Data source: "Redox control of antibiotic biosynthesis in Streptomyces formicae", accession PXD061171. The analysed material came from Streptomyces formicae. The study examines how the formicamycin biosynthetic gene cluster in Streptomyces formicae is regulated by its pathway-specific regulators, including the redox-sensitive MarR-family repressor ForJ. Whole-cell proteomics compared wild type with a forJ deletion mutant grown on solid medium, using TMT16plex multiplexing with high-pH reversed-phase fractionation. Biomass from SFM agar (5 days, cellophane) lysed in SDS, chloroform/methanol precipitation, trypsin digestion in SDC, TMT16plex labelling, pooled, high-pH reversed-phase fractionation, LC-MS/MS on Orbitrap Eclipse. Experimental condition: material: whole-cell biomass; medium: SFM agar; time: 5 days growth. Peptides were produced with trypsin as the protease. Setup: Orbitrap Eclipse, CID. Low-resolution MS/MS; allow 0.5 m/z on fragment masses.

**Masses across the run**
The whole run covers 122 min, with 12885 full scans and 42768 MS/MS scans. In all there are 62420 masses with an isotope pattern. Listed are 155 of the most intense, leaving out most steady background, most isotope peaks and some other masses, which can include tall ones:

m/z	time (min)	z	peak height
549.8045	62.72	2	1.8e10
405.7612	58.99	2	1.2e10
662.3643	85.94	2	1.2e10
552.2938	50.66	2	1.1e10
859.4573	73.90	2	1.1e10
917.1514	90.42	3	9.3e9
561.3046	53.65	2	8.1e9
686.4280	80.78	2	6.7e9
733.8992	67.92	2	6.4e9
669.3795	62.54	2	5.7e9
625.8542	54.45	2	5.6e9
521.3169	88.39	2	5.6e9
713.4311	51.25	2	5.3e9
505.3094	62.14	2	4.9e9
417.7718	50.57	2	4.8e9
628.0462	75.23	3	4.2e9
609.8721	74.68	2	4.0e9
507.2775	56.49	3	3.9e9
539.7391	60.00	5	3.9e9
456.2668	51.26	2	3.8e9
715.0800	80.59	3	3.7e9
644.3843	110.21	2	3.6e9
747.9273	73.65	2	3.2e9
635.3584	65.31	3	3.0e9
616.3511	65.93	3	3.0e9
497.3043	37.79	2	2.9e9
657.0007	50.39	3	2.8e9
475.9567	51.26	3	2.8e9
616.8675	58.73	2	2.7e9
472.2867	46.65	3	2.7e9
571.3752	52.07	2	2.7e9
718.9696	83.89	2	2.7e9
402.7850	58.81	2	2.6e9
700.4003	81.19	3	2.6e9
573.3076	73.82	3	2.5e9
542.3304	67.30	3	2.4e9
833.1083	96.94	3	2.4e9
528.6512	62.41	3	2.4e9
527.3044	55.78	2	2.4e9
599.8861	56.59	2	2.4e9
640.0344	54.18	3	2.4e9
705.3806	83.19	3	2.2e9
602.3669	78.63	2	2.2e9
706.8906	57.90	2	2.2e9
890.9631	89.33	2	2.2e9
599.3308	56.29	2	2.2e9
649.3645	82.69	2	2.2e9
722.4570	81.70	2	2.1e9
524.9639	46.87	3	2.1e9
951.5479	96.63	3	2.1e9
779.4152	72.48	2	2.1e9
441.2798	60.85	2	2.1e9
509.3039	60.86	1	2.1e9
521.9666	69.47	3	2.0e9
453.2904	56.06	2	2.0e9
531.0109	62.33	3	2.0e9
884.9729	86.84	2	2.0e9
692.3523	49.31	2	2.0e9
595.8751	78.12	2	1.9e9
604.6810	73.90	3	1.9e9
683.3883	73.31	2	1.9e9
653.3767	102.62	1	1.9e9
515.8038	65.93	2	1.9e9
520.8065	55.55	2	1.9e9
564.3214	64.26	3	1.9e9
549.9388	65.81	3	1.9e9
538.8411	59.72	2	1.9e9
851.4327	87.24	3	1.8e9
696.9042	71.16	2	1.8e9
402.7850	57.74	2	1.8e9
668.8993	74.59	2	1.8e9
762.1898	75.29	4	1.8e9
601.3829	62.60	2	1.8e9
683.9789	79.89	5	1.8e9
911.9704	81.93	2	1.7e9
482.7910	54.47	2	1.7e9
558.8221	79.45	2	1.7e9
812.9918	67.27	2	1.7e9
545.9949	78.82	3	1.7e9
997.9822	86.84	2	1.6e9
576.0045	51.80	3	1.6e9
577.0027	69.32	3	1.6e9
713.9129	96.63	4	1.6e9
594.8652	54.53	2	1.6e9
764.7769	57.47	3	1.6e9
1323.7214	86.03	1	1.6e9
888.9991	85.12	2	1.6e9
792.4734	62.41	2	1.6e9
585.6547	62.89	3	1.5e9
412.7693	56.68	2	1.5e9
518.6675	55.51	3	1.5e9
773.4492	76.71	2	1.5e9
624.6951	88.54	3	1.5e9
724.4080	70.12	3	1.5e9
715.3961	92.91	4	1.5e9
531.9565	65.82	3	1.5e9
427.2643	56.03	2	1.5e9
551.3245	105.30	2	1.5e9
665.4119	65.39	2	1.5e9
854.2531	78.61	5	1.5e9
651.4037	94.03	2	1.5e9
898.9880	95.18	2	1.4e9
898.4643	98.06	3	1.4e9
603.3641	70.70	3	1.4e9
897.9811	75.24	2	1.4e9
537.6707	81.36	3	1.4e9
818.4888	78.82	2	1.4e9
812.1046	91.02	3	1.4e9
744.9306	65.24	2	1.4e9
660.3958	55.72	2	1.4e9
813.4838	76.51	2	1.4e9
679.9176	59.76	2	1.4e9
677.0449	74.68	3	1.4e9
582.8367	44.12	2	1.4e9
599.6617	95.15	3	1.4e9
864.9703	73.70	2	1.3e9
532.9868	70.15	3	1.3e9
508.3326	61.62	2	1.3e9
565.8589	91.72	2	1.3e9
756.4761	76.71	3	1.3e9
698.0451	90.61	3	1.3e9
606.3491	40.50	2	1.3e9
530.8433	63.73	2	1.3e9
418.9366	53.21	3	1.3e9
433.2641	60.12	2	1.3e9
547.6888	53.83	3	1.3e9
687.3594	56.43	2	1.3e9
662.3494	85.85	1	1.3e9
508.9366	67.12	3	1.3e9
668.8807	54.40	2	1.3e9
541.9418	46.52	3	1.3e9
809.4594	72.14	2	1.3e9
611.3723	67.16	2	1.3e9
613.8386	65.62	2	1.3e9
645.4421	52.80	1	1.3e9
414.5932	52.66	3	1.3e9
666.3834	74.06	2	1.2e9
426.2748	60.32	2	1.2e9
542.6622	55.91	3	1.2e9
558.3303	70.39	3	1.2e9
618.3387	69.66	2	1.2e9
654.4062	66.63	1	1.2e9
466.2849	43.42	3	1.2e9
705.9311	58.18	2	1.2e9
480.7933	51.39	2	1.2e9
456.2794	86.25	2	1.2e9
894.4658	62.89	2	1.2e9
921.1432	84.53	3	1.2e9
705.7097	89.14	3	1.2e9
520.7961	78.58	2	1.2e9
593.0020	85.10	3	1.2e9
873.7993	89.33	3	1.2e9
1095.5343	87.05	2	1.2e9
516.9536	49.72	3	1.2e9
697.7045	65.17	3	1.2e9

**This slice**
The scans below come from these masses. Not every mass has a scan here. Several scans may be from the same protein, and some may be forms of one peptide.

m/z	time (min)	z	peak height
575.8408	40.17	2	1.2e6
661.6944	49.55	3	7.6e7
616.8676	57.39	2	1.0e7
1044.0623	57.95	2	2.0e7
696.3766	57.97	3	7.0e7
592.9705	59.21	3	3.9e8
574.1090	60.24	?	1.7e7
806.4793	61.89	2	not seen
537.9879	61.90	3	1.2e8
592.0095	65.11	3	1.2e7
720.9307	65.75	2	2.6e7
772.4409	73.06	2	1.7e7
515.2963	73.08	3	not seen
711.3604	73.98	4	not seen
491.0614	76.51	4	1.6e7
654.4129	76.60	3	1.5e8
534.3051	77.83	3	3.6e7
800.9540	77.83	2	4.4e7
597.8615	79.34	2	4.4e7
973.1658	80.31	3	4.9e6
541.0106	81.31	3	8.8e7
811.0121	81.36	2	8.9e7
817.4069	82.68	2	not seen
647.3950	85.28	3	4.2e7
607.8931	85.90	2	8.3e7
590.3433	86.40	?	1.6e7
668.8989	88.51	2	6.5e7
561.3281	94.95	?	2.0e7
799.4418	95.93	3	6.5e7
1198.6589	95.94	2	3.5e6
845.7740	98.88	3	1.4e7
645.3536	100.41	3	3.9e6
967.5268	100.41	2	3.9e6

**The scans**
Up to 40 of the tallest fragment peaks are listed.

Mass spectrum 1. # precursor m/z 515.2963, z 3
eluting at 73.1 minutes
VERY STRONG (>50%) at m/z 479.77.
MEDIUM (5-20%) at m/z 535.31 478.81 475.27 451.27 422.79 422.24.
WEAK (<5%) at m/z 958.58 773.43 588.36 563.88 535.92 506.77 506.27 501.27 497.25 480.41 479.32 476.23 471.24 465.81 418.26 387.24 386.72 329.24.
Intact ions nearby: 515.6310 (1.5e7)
Candidates:
- (+304.21)-APEAVALLGDQR (90%)
Source protein: Bifunctional glutamine synthetase adenylyltransferase/adenylyl-removing enzyme (glnE, A0A291Q631)
Fragment annotation: 418.26: y3, 422.24: b6²⁺, 475.27: y4, 476.23: y4 iso1, 478.81: b7²⁺, 535.31: b8²⁺, 588.36: y5

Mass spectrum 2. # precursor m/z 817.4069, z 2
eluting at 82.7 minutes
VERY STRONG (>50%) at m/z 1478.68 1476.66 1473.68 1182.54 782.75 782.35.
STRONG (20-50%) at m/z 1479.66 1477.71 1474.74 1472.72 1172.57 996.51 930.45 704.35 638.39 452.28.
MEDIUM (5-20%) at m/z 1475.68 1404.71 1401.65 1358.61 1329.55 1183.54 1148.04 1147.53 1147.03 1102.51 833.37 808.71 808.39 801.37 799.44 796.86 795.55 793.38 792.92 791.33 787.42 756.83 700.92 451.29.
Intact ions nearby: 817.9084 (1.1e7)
Candidates:
- (+304.21)-FWYEGGQWTR (99%)
Source protein: Uncharacterized protein (KY5_0722c, A0A291Q1W8)
Fragment annotation: 452.28: b1, 638.39: b2, 704.35: y6, 801.37: b3, 808.39: parent-H2O²⁺, 833.37: y7, 930.45: b4, 996.51: y8, 1172.57: b7, 1182.54: y9, 1183.54: y9 iso1, 1358.61: b8

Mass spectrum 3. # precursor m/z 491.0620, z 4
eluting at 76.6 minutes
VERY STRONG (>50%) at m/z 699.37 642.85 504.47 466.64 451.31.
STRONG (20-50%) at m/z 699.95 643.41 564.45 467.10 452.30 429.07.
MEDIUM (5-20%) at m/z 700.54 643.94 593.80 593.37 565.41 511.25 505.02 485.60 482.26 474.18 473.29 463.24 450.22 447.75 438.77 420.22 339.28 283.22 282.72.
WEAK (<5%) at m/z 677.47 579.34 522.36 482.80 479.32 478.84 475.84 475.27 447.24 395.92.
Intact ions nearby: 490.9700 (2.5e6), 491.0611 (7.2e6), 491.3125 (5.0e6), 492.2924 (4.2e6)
Candidates:
- (+304.21)-FK(+304.21)DDAVLLK(+304.21) (98%)
Source protein: Putative membrane protein (KY5_2045, A0A291Q6F1)
Fragment annotation: 282.72: y2²⁺, 339.28: y3²⁺, 451.31: y1, 473.29: y6-NH3²⁺ or y6-H2O²⁺, 482.26: y6²⁺, 564.45: y2, 565.41: y2 iso1, 593.37: b5²⁺, 642.85: b6²⁺, 677.47: y3, 699.37: b7²⁺

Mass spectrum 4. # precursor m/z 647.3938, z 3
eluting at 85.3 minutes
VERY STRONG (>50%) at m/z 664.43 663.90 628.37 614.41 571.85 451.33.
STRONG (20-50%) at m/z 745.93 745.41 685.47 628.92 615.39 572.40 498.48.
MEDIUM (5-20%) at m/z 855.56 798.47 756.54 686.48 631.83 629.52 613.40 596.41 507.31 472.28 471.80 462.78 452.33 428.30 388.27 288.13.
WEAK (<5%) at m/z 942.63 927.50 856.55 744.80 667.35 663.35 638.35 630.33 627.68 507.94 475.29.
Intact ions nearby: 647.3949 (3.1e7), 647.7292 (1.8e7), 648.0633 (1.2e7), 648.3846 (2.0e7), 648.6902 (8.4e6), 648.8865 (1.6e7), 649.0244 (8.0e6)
Candidates:
- (+304.21)-AVPLAVSAEIAYK(+304.21) (99%)
Source protein: DUF4442 domain-containing protein (KY5_1021c, A0A291Q2U3)
Fragment annotation: 428.30: b6²⁺, 451.33: y1, 452.33: y1 iso1, 462.78: b7-H2O²⁺, 471.80: b7²⁺, 475.29: b2, 498.48: b8-H2O²⁺, 507.31: b8²⁺, 571.85: b9²⁺, 572.40: b3, 596.41: y2-H2O, 614.41: y2, 615.39: y2 iso1, 628.37: y9²⁺ or b10²⁺, 663.90: b11²⁺, 685.47: y3 or b4, 745.41: b12²⁺, 756.54: b5, 798.47: y4, 855.56: b6, 856.55: b6 iso1, 927.50: y5, 942.63: b7

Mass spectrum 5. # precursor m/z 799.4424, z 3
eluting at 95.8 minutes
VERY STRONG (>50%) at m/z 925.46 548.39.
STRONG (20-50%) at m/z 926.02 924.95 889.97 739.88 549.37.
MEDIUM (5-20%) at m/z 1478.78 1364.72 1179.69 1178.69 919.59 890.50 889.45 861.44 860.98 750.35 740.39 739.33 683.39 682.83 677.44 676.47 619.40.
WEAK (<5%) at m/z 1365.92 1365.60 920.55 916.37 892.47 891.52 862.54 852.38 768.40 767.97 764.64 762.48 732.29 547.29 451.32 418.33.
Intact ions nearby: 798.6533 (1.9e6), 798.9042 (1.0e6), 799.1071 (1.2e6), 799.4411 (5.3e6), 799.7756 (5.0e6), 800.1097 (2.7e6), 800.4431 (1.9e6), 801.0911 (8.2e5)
Candidates:
- (+304.21)-ISGSLETWWIGGEGAPK(+304.21) (99%)
Source protein: Uncharacterized protein (KY5_0722c, A0A291Q1W8)
Fragment annotation: 418.33: b1, 451.32: y1, 548.39: y2, 549.37: y2 iso1, 619.40: y3, 676.47: y4, 677.44: y4 iso1, 682.83: b9²⁺, 739.88: b10²⁺, 762.48: b5, 767.97: b11²⁺, 861.44: b13²⁺, 889.45: b14²⁺, 919.59: y7, 920.55: y7 iso1, 925.46: b15²⁺, 1178.69: b8, 1364.72: b9, 1365.60: b9 iso1

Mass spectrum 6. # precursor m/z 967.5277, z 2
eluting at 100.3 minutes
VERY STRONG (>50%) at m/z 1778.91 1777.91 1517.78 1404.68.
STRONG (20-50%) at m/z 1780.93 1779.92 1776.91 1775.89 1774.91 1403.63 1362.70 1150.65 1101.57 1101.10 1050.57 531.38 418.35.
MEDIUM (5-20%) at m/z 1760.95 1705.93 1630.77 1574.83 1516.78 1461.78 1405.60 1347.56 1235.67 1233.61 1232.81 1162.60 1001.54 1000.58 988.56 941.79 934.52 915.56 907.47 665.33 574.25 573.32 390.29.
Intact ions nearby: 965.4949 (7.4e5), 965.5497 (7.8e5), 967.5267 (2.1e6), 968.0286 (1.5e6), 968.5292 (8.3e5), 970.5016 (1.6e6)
Candidates:
- (+304.21)-LLGGC(+57.02)ENLAEVLWR (90%)
Source protein: BldA-regulated nucleotide binding protein (KY5_6094, A0A291QHN2)
Fragment annotation: 390.29: a1, 418.35: b1, 531.38: b2, 573.32: y4, 934.52: b6, 1000.58: y8, 1403.63: y12, 1516.78: y13

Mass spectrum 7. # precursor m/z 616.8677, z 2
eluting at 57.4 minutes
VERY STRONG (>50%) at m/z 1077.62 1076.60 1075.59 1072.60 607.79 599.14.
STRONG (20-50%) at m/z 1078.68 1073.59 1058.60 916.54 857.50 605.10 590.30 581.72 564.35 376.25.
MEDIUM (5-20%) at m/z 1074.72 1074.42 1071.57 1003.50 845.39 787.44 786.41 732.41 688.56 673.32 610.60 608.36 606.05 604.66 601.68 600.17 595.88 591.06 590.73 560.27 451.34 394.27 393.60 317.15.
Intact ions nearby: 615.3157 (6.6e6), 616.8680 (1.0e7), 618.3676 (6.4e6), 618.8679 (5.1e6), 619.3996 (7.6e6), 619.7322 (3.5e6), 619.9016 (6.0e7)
Candidates:
- (+304.21)-AALGAVEAAR (99%)
Source protein: Exoenzymes regulatory protein AepA (KY5_6450c, A0A291QIT0)
Fragment annotation: 317.15: y3, 376.25: b1, 393.60: y8²⁺, 560.27: b3, 607.79: parent-H2O²⁺, 673.32: y7, 786.41: y8, 787.44: b6, 857.50: y9, 916.54: b7, 1058.60: b9

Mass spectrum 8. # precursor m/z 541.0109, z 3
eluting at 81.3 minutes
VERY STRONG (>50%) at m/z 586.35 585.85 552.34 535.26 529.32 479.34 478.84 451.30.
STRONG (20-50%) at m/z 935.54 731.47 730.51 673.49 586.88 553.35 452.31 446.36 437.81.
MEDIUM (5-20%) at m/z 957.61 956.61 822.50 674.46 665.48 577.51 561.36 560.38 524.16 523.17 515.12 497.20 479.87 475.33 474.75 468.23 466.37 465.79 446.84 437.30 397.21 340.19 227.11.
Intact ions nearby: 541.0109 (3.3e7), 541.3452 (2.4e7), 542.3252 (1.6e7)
Candidates:
- (+304.21)-LAALGPELTK(+304.21) (99%)
Source protein: Uncharacterized protein (KY5_2432, A0A291Q6N6)
Fragment annotation: 437.30: y5-H2O²⁺, 446.36: y5²⁺, 451.30: y1, 452.31: y1 iso1, 465.79: y6-H2O²⁺, 474.75: y6²⁺, 478.84: b7²⁺, 552.34: y2, 553.35: y2 iso1, 560.38: b3, 586.35: b9²⁺, 665.48: y3, 673.49: b4, 674.46: b4 iso1, 730.51: b5, 956.61: b7

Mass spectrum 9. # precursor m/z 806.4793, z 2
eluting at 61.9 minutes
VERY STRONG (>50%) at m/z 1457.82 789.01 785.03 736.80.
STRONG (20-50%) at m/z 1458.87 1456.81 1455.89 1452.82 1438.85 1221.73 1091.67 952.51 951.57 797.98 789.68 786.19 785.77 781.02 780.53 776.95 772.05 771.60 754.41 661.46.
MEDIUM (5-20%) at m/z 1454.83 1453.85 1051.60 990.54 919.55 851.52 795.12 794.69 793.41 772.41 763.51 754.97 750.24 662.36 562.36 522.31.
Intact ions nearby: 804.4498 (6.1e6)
Candidates:
- (+304.21)-SGLVTGVATPLHR (90%)
Source protein: ComA operon protein 2 (KY5_1961, A0A291Q5J0)
Fragment annotation: 522.31: y4, 562.36: b3, 661.46: b4, 793.41: y7, 951.57: y9

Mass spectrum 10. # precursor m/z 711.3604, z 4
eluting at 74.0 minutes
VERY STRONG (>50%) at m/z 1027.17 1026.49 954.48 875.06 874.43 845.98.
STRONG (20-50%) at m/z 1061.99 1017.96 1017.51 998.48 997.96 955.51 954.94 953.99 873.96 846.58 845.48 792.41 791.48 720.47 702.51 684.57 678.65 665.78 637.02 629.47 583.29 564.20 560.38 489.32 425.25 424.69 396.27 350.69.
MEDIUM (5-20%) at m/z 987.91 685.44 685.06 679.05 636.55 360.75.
Candidates:
- (+304.21)-LAAC(+57.02)AGSC(+57.02)GPGNLHLINGLYDAHR selected as M+1 (60%)
- (+304.21)-LAAC(+57.02)AGSC(+57.02)GPGNLHLIN(+0.98)GLYDAHR (20%)
- (+304.21)-LAAC(+57.02)AGSC(+57.02)GPGN(+0.98)LHLINGLYDAHR (10%)
Deamidation and a 13C precursor both add about 1 Da.
Source protein: Pyruvate oxidase [ubiquinone, cytochrome] (KY5_6387, A0A291QIY2)
Fragment annotation, taking the likeliest candidate: 489.32: b2, 560.38: b3, 564.20: y15³⁺, 583.29: y16³⁺, 636.55: y17³⁺, 665.78: y18³⁺, 684.57: y19³⁺, 720.47: b4, 791.48: b5, 845.48: y15²⁺, 874.43: y16²⁺, 953.99: y17²⁺, 1026.49: y19²⁺, 1061.99: y20²⁺

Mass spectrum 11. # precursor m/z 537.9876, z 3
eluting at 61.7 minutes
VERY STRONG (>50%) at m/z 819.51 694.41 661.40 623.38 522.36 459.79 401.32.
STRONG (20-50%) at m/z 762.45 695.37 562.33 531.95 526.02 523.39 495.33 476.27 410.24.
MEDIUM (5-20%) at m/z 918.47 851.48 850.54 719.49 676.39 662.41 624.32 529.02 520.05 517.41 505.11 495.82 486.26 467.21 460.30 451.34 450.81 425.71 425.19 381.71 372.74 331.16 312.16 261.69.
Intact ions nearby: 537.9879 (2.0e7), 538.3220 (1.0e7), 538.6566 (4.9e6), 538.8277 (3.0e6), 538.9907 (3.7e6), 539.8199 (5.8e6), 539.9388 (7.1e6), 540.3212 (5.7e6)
The same neutral mass as scan 9, in a different charge state and at about the same time. Shared peaks include that scan's b3, b4 and y4.
Candidates:
- (+304.21)-SGLVTGVATPLHR (99%)
Source protein: ComA operon protein 2 (KY5_1961, A0A291Q5J0)
Fragment annotation: 261.69: y4²⁺, 312.16: y2, 401.32: b6-H2O²⁺, 410.24: b6²⁺, 425.19: y3, 425.71: y8²⁺, 450.81: b7-H2O²⁺, 459.79: b7²⁺, 476.27: y9²⁺, 486.26: b8-H2O²⁺, 495.33: b8²⁺, 522.36: y4, 523.39: y4 iso1, 526.02: y10²⁺, 531.95: parent-H2O³⁺, 562.33: b3, 623.38: y5, 624.32: y5 iso1, 661.40: b4, 662.41: b4 iso1, 676.39: y6-H2O, 694.41: y6, 695.37: y6 iso1, 719.49: b12²⁺, 762.45: b5, 819.51: b6, 850.54: y8, 851.48: y8 iso1, 918.47: b7

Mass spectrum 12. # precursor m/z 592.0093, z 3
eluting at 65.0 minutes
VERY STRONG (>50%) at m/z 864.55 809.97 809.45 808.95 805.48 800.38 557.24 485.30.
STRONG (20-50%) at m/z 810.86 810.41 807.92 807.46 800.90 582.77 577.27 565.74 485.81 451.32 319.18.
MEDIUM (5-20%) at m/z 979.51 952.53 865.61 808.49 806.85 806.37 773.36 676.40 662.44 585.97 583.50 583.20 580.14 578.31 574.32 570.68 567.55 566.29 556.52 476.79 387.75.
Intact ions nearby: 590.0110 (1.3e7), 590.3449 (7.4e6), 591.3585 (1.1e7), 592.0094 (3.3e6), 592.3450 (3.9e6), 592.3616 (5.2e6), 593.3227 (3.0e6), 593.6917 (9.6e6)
Candidates:
- (+304.21)-SGQVEPVLSELRR (90%)
Source protein: Uncharacterized protein (KY5_2432, A0A291Q6N6)
Fragment annotation: 485.30: y8²⁺, 577.27: b3, 578.31: b3 iso1, 676.40: b4, 773.36: y6, 800.38: b12²⁺, 805.48: b5, 806.37: b5 iso1

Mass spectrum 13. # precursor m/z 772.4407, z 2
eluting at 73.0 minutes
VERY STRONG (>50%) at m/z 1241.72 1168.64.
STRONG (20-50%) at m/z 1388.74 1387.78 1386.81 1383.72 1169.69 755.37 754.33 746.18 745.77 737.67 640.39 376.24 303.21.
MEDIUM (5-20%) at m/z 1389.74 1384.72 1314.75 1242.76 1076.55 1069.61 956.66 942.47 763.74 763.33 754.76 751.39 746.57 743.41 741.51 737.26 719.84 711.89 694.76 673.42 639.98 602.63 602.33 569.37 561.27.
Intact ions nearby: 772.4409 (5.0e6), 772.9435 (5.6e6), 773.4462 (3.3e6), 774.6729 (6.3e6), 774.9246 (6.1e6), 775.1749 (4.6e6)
Candidates:
- (+304.21)-APEAVALLGDQR (99%)
Source protein: Bifunctional glutamine synthetase adenylyltransferase/adenylyl-removing enzyme (glnE, A0A291Q631)
Fragment annotation: 303.21: y2, 376.24: b1, 602.33: b3, 673.42: b4, 754.33: b5-H2O or y7-H2O, 755.37: y7-NH3, 763.33: parent-H2O²⁺, 942.47: y9, 956.66: b7, 1069.61: b8, 1168.64: y11, 1169.69: y11 iso1, 1241.72: b10, 1242.76: b10 iso1

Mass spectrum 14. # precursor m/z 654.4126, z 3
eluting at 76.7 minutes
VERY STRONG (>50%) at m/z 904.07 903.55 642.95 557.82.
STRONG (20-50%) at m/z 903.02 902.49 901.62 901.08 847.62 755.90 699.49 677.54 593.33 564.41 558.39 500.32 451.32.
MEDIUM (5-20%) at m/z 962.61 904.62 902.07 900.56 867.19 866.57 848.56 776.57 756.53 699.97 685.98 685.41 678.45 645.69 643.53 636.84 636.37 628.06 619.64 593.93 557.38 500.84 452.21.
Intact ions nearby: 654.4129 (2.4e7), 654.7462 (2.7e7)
The same neutral mass as scan 3, at another charge and at about the same time. Recurring here: scan 3's b5²⁺, b6²⁺, b7²⁺, y1, y2 and y3.
Candidates:
- (+304.21)-FK(+304.21)DDAVLLK(+304.21) (99%)
Source protein: Putative membrane protein (KY5_2045, A0A291Q6F1)
Fragment annotation: 451.32: y1, 500.32: b3²⁺, 557.82: b4²⁺, 564.41: y2, 593.33: b5²⁺, 642.95: b6²⁺, 677.54: y3, 678.45: y3 iso1, 699.49: b7²⁺, 755.90: b8²⁺ or y8²⁺, 776.57: y4, 847.62: y5, 848.56: y5 iso1, 866.57: b2-H2O, 962.61: y6

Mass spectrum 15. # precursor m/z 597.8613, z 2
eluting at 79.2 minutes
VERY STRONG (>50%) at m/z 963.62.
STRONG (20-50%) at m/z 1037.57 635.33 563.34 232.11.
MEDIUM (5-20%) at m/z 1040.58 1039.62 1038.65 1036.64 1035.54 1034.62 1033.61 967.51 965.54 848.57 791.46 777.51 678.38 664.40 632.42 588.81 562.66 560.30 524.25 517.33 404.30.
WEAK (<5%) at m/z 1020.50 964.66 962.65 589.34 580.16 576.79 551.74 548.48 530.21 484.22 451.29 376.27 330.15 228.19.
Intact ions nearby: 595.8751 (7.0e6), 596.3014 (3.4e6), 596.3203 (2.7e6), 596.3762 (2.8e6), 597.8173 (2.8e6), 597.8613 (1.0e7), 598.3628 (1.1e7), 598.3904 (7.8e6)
Candidates:
- (+304.21)-VIFLADGR (99%)
Source protein: a variant or close relative of Methionine ABC transporter ATP-binding protein (KY5_3312c, A0A291Q956)
Fragment annotation: 232.11: y2, 330.15: y3-NH3, 376.27: a1, 404.30: b1, 517.33: b2, 588.81: parent-H2O²⁺, 664.40: b3, 678.38: y6, 777.51: b4, 791.46: y7, 848.57: b5, 963.62: b6, 964.66: b6 iso1, 1020.50: b7

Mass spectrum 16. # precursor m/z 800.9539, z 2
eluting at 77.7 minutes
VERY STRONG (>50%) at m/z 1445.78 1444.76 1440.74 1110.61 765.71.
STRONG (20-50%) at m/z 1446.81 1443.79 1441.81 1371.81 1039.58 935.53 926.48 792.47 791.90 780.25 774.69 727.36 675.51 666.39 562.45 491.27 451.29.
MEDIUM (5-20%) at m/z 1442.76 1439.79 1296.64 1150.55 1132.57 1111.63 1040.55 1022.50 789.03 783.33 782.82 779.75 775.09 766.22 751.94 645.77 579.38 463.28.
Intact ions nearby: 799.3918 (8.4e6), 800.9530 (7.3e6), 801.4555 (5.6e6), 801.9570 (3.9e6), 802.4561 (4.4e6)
Candidates:
- (+304.21)-WALEMSQK(+304.21) (99%)
Source protein: Putative membrane protein (KY5_2045, A0A291Q6F1)
Fragment annotation: 451.29: y1, 463.28: a1, 491.27: b1, 562.45: b2, 579.38: y2, 666.39: y3, 675.51: b3, 791.90: parent-H2O²⁺, 926.48: y5, 935.53: b5, 1022.50: b6, 1039.58: y6, 1040.55: y6 iso1, 1110.61: y7, 1111.63: y7 iso1, 1132.57: b7-H2O, 1150.55: b7

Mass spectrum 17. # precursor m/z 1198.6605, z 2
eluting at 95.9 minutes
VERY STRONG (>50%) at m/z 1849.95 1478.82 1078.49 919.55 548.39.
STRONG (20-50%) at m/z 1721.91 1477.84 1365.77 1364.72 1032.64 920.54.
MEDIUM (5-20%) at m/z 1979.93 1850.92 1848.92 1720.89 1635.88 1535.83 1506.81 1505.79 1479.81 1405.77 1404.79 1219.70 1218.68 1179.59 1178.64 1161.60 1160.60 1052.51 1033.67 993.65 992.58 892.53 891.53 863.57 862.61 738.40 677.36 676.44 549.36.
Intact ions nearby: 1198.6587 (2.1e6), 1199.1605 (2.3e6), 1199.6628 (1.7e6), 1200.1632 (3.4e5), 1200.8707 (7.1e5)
The same neutral mass as scan 5, at another charge and at about the same time. The peaks in common include that scan's b8, b9, y2, y4 and y7.
Candidates:
- (+304.21)-ISGSLETWWIGGEGAPK(+304.21) (99%)
Source protein: Uncharacterized protein (KY5_0722c, A0A291Q1W8)
Fragment annotation: 548.39: y2, 549.36: y2 iso1, 676.44: y4, 677.36: y4 iso1, 862.61: y6, 891.53: b6, 892.53: b6 iso1, 919.55: y7, 920.54: y7 iso1, 992.58: b7, 1032.64: y8, 1033.67: y8 iso1, 1160.60: b8-H2O, 1178.64: b8, 1218.68: y9, 1364.72: b9, 1404.79: y10, 1477.84: b10, 1505.79: y11, 1506.81: a11, 1720.89: b13, 1848.92: b15

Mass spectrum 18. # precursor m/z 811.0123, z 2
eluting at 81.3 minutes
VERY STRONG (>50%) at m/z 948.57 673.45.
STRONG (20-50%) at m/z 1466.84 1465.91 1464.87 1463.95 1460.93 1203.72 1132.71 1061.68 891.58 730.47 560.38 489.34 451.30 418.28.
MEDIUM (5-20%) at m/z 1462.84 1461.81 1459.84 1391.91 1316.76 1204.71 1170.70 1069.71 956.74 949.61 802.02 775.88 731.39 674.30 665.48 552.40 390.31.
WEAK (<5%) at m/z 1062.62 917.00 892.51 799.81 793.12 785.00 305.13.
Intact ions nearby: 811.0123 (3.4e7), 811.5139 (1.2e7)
The same neutral mass as scan 8, at another charge and at about the same time. The peaks in common include scan 8's b3, b4, b5, b7, y1, y2 and y3.
Candidates:
- (+304.21)-LAALGPELTK(+304.21) (99%)
Source protein: Uncharacterized protein (KY5_2432, A0A291Q6N6)
Fragment annotation: 390.31: a1, 418.28: b1, 451.30: y1, 489.34: b2, 552.40: y2, 560.38: b3, 665.48: y3, 673.45: b4, 674.30: b4 iso1, 730.47: b5, 731.39: b5 iso1, 802.02: parent-H2O²⁺, 891.58: y5, 892.51: y5 iso1, 948.57: y6, 949.61: y6 iso1, 956.74: b7, 1061.68: y7, 1062.62: y7 iso1, 1069.71: b8, 1132.71: y8, 1170.70: b9, 1203.72: y9, 1204.71: y9 iso1

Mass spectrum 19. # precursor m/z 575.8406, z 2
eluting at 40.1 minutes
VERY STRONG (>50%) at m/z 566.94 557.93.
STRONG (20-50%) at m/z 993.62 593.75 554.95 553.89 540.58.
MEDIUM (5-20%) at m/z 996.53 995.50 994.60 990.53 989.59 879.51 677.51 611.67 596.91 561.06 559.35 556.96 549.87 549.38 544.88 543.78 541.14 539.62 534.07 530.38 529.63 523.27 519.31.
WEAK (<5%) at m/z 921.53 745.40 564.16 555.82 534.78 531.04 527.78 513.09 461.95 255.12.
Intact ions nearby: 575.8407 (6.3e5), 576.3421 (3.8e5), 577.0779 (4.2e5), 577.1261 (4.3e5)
Candidates:
- (+304.21)-TAEATVVR (25%)
- (+304.21)-TTAVTTPR (25%)
Different peptides fit this precursor.
Fragment annotation, taking the likeliest candidate: 566.94: parent-H2O²⁺, 677.51: b4, 745.40: y7

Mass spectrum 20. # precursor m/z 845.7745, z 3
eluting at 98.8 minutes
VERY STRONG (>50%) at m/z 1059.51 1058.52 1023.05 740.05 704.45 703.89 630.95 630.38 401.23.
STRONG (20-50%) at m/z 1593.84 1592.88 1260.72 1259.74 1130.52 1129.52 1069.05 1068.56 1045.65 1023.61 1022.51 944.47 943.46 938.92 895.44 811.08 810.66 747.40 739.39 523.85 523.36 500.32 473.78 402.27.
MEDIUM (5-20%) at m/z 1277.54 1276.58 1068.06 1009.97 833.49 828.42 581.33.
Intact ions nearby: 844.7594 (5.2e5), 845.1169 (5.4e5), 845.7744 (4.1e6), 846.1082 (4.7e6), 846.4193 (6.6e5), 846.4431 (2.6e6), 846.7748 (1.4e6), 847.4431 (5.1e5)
Candidates:
- (+304.21)-LSAGAELVDVFADPVSC(+57.02)VPER (99%)
Source protein: BldA-regulated nucleotide binding protein (KY5_6094, A0A291QHN2)
Fragment annotation: 401.23: y3, 402.27: y3 iso1, 473.78: b7²⁺, 500.32: y4, 523.36: b8²⁺, 630.38: b10²⁺, 703.89: b11²⁺, 704.45: b5, 739.39: b12²⁺, 747.40: y6, 828.42: y7-H2O, 833.49: b6, 895.44: b15²⁺, 938.92: b16²⁺, 943.46: y8, 944.47: y8 iso1, 1045.65: b8, 1058.52: y9, 1068.06: b18²⁺, 1129.52: y10, 1259.74: b10, 1260.72: b10 iso1, 1276.58: y11, 1277.54: y11 iso1, 1592.88: b13

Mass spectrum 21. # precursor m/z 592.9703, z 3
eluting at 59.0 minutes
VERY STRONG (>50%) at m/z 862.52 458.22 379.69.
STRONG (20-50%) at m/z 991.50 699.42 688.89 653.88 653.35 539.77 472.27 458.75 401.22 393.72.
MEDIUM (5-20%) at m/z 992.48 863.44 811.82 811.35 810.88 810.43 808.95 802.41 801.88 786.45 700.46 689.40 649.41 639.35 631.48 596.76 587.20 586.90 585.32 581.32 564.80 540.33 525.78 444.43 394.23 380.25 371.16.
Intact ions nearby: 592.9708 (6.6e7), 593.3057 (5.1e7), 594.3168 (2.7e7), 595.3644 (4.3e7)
Candidates:
- (+304.21)-ASWHEYNLAPER (99%)
Source protein: Uncharacterized protein (KY5_0722c, A0A291Q1W8)
Fragment annotation: 393.72: b4²⁺, 401.22: y3, 458.22: b5²⁺, 472.27: y4, 539.77: b6²⁺, 564.80: y9²⁺, 585.32: y5, 587.20: parent-H2O³⁺, 596.76: b7²⁺, 631.48: b3-H2O, 649.41: b3, 653.35: b8²⁺, 688.89: b9²⁺, 699.42: y6, 700.46: y6 iso1, 786.45: b4, 801.88: b11²⁺, 862.52: y7, 863.44: y7 iso1, 991.50: y8, 992.48: y8 iso1

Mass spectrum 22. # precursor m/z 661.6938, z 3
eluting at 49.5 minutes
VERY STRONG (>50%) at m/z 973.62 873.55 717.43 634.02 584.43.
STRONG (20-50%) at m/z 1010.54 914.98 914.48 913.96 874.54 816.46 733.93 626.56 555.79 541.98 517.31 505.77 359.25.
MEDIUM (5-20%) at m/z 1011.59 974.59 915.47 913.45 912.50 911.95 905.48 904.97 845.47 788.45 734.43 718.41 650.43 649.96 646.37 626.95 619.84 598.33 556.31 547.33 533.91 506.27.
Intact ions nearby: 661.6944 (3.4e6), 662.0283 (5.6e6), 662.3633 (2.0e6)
Candidates:
- (+304.21)-LNQGAGQHGVAETLQR (99%)
Source protein: Uncharacterized protein (KY5_2432, A0A291Q6N6)
Fragment annotation: 359.25: y6²⁺ or b4²⁺, 505.77: y9²⁺, 517.31: y4, 555.79: b8²⁺, 584.43: b9²⁺, 598.33: y11²⁺, 634.02: y12²⁺ or b10²⁺, 646.37: y5, 717.43: y6 or b4, 733.93: b12²⁺, 788.45: b5, 816.46: y7, 845.47: b6, 873.55: y8, 874.54: y8 iso1, 905.48: b15²⁺, 973.62: b7, 974.59: b7 iso1, 1010.54: y9, 1011.59: y9 iso1

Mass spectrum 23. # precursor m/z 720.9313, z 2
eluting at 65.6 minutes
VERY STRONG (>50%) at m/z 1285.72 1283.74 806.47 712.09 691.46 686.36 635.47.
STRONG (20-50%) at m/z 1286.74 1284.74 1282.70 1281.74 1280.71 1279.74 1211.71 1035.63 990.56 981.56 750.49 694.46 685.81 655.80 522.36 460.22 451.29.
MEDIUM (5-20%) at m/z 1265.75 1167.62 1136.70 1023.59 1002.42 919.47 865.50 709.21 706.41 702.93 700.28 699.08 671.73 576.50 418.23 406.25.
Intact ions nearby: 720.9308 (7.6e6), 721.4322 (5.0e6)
Candidates:
- (+304.21)-TGLDDLAK(+304.21) (99%)
Source protein: Putative LuxAB-like protein (Oxygenase) (KY5_2964c, A0A291Q8M7)
Fragment annotation: 406.25: b1, 451.29: y1, 522.36: y2, 576.50: b3, 635.47: y3, 691.46: b4, 712.09: parent-H2O²⁺, 750.49: y4, 806.47: b5, 865.50: y5, 919.47: b6, 990.56: b7, 1035.63: y7

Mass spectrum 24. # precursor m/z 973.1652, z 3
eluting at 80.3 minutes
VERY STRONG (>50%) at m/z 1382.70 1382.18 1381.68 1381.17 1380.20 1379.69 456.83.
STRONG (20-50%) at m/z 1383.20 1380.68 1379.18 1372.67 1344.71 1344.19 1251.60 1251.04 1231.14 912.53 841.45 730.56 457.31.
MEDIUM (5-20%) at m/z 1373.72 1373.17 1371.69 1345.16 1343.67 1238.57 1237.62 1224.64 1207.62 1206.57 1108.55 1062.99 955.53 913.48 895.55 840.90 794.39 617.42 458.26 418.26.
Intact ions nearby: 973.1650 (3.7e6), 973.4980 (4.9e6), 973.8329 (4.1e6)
Candidates:
- (+304.21)-IC(+57.02)SETNVEGTIWPVDANLRPEGR (90%)
Source protein: Bifunctional glutamine synthetase adenylyltransferase/adenylyl-removing enzyme (glnE, A0A291Q631)
Fragment annotation: 418.26: b1, 456.83: y8²⁺, 794.39: b4, 840.90: y15²⁺, 841.45: y7, 895.55: b5 or y8-NH3, 912.53: y8, 913.48: y8 iso1, 1062.99: y19²⁺, 1108.55: b7, 1206.57: y11-NH3, 1207.62: y11-NH3 iso1, 1237.62: b8, 1251.04: y22²⁺, 1343.67: b21²⁺, 1372.67: b22²⁺

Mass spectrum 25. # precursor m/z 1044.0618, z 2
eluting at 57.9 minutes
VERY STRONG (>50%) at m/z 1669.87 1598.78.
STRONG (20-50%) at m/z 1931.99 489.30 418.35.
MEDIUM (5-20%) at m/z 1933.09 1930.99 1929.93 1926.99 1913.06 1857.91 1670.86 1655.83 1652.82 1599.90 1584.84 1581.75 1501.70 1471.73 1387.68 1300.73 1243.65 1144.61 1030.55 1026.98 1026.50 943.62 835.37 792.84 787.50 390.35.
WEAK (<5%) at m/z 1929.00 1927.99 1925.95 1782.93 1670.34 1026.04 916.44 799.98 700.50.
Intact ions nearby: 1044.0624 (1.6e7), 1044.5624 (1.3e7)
Candidates:
- (+304.21)-IAPNGSVNNEGNIAAVSR (99%)
Source protein: Uncharacterized protein (KY5_0722c, A0A291Q1W8)
Fragment annotation: 390.35: a1, 418.35: b1, 489.30: b2, 700.50: b4, 787.50: y8, 799.98: y16²⁺, 835.37: y17²⁺, 916.44: y9, 943.62: b7, 1030.55: y10, 1144.61: y11, 1243.65: y12, 1300.73: b10, 1387.68: y14, 1471.73: b12, 1501.70: y15, 1581.75: y16-NH3, 1584.84: b13, 1598.78: y16, 1599.90: y16 iso1, 1652.82: y17-NH3, 1655.83: b14, 1669.87: y17, 1913.06: b17

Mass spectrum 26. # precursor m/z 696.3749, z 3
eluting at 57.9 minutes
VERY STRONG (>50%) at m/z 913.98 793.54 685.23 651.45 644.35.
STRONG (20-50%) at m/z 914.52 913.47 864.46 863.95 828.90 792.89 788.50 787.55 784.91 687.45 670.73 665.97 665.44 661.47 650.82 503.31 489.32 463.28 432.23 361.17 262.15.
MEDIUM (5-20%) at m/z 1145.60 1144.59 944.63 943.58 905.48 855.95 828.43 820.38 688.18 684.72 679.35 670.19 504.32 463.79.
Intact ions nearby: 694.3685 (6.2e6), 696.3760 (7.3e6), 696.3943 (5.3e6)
The same neutral mass as scan 25, at another charge and at about the same time. Recurring here: that scan's b2, b7, y8 and y11.
Candidates:
- (+304.21)-IAPNGSVNNEGNIAAVSR (90%)
Source protein: Uncharacterized protein (KY5_0722c, A0A291Q1W8)
Fragment annotation: 262.15: y2, 361.17: y3, 432.23: y4, 489.32: b2, 503.31: y5, 504.32: y5 iso1, 650.82: b10²⁺, 665.97: y13²⁺, 679.35: b11²⁺, 787.55: y8, 792.89: b13²⁺, 828.90: b14²⁺, 864.46: b15²⁺, 913.98: b16²⁺, 943.58: b7, 1144.59: y11

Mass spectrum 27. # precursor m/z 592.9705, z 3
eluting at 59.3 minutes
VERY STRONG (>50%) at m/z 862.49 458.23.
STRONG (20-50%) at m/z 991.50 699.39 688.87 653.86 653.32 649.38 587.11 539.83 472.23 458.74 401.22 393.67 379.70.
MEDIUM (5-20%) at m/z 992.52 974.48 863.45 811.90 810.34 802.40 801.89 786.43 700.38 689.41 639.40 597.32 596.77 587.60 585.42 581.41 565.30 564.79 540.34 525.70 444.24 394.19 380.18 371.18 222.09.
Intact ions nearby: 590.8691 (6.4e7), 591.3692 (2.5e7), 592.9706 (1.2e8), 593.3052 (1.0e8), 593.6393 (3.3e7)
The same precursor as scan 21 and at about the same time. The peaks in common include that scan's b11²⁺, y3, y4, y5, y6, y7, y8 and y9²⁺.
Candidates:
- (+304.21)-ASWHEYNLAPER (99%)
Source protein: Uncharacterized protein (KY5_0722c, A0A291Q1W8)
Fragment annotation: 393.67: b4²⁺, 401.22: y3, 458.23: b5²⁺, 472.23: y4, 539.83: b6²⁺, 564.79: y9²⁺, 585.42: y5, 587.11: parent-H2O³⁺, 596.77: b7²⁺, 649.38: b3, 653.32: b8²⁺, 688.87: b9²⁺, 699.39: y6, 700.38: y6 iso1, 786.43: b4, 801.89: b11²⁺, 862.49: y7, 863.45: y7 iso1, 974.48: y8-NH3, 991.50: y8, 992.52: y8 iso1

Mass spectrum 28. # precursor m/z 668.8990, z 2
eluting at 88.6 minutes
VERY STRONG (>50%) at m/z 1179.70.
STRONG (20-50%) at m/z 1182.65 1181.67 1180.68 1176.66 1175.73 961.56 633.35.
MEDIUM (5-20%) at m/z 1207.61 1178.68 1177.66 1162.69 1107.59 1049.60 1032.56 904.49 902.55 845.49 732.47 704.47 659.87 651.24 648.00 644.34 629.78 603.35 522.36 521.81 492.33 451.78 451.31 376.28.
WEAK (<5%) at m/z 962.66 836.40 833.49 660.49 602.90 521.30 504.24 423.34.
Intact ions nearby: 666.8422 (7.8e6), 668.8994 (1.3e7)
Candidates:
- (+304.21)-AGAEVLGFLR (99%)
Source protein: Methionine ABC transporter ATP-binding protein (KY5_3312c, A0A291Q956)
Fragment annotation: 376.28: b1, 492.33: y4, 504.24: b3, 633.35: b4, 659.87: parent-H2O²⁺, 704.47: y6, 732.47: b5, 833.49: y7, 845.49: b6, 902.55: b7, 904.49: y8, 961.56: y9, 962.66: y9 iso1, 1032.56: b8-NH3, 1049.60: b8, 1162.69: b9

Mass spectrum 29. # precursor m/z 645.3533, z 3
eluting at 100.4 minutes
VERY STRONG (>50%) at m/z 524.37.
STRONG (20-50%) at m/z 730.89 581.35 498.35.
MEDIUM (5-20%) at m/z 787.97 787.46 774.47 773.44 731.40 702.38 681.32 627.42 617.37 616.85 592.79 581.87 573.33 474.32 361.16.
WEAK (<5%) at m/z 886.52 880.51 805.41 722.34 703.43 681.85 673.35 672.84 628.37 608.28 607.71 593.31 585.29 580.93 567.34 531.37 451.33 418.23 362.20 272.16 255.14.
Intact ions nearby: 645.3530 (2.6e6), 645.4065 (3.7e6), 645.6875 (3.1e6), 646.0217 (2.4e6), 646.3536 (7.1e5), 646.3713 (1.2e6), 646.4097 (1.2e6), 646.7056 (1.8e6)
Same neutral mass as scan 6, in a different charge state and at about the same time. The peaks in common include scan 6's b1, b2 and y4.
Candidates:
- (+304.21)-LLGGC(+57.02)ENLAEVLWR (99%)
Source protein: BldA-regulated nucleotide binding protein (KY5_6094, A0A291QHN2)
Fragment annotation: 361.16: y2, 362.20: y2 iso1, 418.23: b1, 474.32: y3, 524.37: b7²⁺, 531.37: b2, 573.33: y4, 581.35: b8²⁺, 616.85: b9²⁺, 627.42: b4-H2O, 681.32: b10²⁺, 702.38: y5, 703.43: y5 iso1, 730.89: b11²⁺, 773.44: y6, 774.47: y6 iso1, 787.46: b5-H2O or b12²⁺, 805.41: b5, 880.51: b13²⁺, 886.52: y7

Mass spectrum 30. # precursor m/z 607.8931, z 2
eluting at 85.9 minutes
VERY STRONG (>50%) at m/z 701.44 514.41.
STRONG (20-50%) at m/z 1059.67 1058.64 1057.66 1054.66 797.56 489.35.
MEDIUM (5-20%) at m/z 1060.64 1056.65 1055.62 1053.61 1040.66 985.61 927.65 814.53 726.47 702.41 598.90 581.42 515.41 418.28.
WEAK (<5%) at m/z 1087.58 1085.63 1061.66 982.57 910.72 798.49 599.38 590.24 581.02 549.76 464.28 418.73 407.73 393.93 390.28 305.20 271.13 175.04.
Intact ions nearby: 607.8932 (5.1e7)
Candidates:
- (+304.21)-LAPDLLLR (99%)
Source protein: Bifunctional glutamine synthetase adenylyltransferase/adenylyl-removing enzyme (glnE, A0A291Q631)
Fragment annotation: 175.04: y1, 390.28: a1, 418.28: b1, 489.35: b2, 514.41: y4, 515.41: y4 iso1, 598.90: parent-H2O²⁺, 701.44: b4, 702.41: b4 iso1, 726.47: y6, 797.56: y7, 798.49: y7 iso1, 814.53: b5, 927.65: b6, 1040.66: b7

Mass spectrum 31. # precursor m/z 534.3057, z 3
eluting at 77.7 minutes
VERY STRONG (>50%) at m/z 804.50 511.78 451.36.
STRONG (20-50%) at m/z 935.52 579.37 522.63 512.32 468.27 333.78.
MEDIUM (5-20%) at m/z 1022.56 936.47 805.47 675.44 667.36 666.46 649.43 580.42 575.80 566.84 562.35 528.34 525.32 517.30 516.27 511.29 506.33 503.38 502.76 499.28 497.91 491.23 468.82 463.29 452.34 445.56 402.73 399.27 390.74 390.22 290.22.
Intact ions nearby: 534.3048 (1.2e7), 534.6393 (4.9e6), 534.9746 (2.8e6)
Same neutral mass as scan 16, at another charge and at about the same time. Recurring here: scan 16's b1, b2, b3, b5, b6, y1, y2 and y3.
Candidates:
- (+304.21)-WALEMSQK(+304.21) (99%)
Source protein: Putative membrane protein (KY5_2045, A0A291Q6F1)
Fragment annotation: 290.22: y2²⁺, 333.78: y3²⁺, 390.22: y4-H2O²⁺, 399.27: y4²⁺, 402.73: b4²⁺, 451.36: y1, 452.34: y1 iso1, 463.29: a1, 468.27: b5²⁺, 491.23: b1, 502.76: b6-H2O²⁺, 511.29: y6-H2O²⁺, 511.78: b6²⁺, 528.34: parent-H2O³⁺, 562.35: b2, 566.84: b7-H2O²⁺, 575.80: b7²⁺, 579.37: y2, 580.42: y2 iso1, 649.43: y3-NH3, 666.46: y3, 667.36: y3 iso1, 675.44: b3, 804.50: b4, 805.47: b4 iso1, 935.52: b5, 936.47: b5 iso1, 1022.56: b6

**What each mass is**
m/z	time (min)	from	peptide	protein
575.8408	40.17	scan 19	(+304.21)-TAEATVVR (only a guess)	-
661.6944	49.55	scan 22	(+304.21)-LNQGAGQHGVAETLQR	Uncharacterized protein (A0A291Q6N6)
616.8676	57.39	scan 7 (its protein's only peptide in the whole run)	(+304.21)-AALGAVEAAR	Exoenzymes regulatory protein AepA (A0A291QIT0) (rests on one peptide)
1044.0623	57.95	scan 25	(+304.21)-IAPNGSVNNEGNIAAVSR	Uncharacterized protein (A0A291Q1W8)
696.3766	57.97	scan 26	(+304.21)-IAPNGSVNNEGNIAAVSR	Uncharacterized protein (A0A291Q1W8)
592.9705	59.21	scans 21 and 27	(+304.21)-ASWHEYNLAPER	Uncharacterized protein (A0A291Q1W8)
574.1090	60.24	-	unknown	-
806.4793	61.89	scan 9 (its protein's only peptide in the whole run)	(+304.21)-SGLVTGVATPLHR	ComA operon protein 2 (A0A291Q5J0) (rests on one peptide)
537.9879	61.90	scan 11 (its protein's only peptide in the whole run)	(+304.21)-SGLVTGVATPLHR	ComA operon protein 2 (A0A291Q5J0) (rests on one peptide)
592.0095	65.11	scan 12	(+304.21)-SGQVEPVLSELRR	Uncharacterized protein (A0A291Q6N6)
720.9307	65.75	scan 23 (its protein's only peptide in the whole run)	(+304.21)-TGLDDLAK(+304.21)	Putative LuxAB-like protein (Oxygenase) (A0A291Q8M7) (rests on one peptide)
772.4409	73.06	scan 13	(+304.21)-APEAVALLGDQR	glnE
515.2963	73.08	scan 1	(+304.21)-APEAVALLGDQR	glnE
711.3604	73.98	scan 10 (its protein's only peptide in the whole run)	(+304.21)-LAAC(+57.02)AGSC(+57.02)GPGNLHLINGLYDAHR selected as M+1 (uncertain)	Pyruvate oxidase [ubiquinone, cytochrome] (A0A291QIY2) (rests on one peptide)
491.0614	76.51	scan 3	(+304.21)-FK(+304.21)DDAVLLK(+304.21)	Putative membrane protein (A0A291Q6F1)
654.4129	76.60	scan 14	(+304.21)-FK(+304.21)DDAVLLK(+304.21)	Putative membrane protein (A0A291Q6F1)
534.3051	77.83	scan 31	(+304.21)-WALEMSQK(+304.21)	Putative membrane protein (A0A291Q6F1)
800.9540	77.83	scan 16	(+304.21)-WALEMSQK(+304.21)	Putative membrane protein (A0A291Q6F1)
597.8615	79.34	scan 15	(+304.21)-VIFLADGR	a variant or close relative of Methionine ABC transporter ATP-binding protein (A0A291Q956)
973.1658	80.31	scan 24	(+304.21)-IC(+57.02)SETNVEGTIWPVDANLRPEGR	glnE
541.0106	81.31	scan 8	(+304.21)-LAALGPELTK(+304.21)	Uncharacterized protein (A0A291Q6N6)
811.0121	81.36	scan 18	(+304.21)-LAALGPELTK(+304.21)	Uncharacterized protein (A0A291Q6N6)
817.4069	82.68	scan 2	(+304.21)-FWYEGGQWTR	Uncharacterized protein (A0A291Q1W8)
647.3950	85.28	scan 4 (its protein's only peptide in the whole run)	(+304.21)-AVPLAVSAEIAYK(+304.21)	DUF4442 domain-containing protein (A0A291Q2U3) (rests on one peptide)
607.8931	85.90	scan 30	(+304.21)-LAPDLLLR	glnE
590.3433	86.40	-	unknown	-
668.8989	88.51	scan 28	(+304.21)-AGAEVLGFLR	Methionine ABC transporter ATP-binding protein (A0A291Q956)
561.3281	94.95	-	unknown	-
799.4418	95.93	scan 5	(+304.21)-ISGSLETWWIGGEGAPK(+304.21)	Uncharacterized protein (A0A291Q1W8)
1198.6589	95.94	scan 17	(+304.21)-ISGSLETWWIGGEGAPK(+304.21)	Uncharacterized protein (A0A291Q1W8)
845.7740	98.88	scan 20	(+304.21)-LSAGAELVDVFADPVSC(+57.02)VPER	BldA-regulated nucleotide binding protein (A0A291QHN2)
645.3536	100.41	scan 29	(+304.21)-LLGGC(+57.02)ENLAEVLWR	BldA-regulated nucleotide binding protein (A0A291QHN2)
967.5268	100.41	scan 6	(+304.21)-LLGGC(+57.02)ENLAEVLWR	BldA-regulated nucleotide binding protein (A0A291QHN2)

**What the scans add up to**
- Scans 1, 13, 24 and 30: 3 peptides of Bifunctional glutamine synthetase adenylyltransferase/adenylyl-removing enzyme (glnE, A0A291Q631). These scans cover residues 267-289 and 611-630 of its 1014 residues.
- Scans 2, 5, 17, 21, 25, 26 and 27: 4 peptides of Uncharacterized protein (KY5_0722c, A0A291Q1W8). These scans cover residues 3-14, 47-56, 108-125 and 326-342 of its 363 residues.
- Scans 3, 14, 16 and 31: 2 peptides of Putative membrane protein (KY5_2045, A0A291Q6F1). These scans cover residues 185-193 and 219-226 of its 272 residues.
- Scans 6, 20 and 29: 2 peptides of BldA-regulated nucleotide binding protein (KY5_6094, A0A291QHN2). These scans cover residues 66-86 and 228-241 of its 389 residues.
- Scans 8, 12, 18 and 22: 3 peptides of Uncharacterized protein (KY5_2432, A0A291Q6N6). These scans cover residues 214-239 and 282-294 of its 455 residues.
- Scans 15 and 28: 2 peptides of Methionine ABC transporter ATP-binding protein (KY5_3312c, A0A291Q956) or of its close relatives.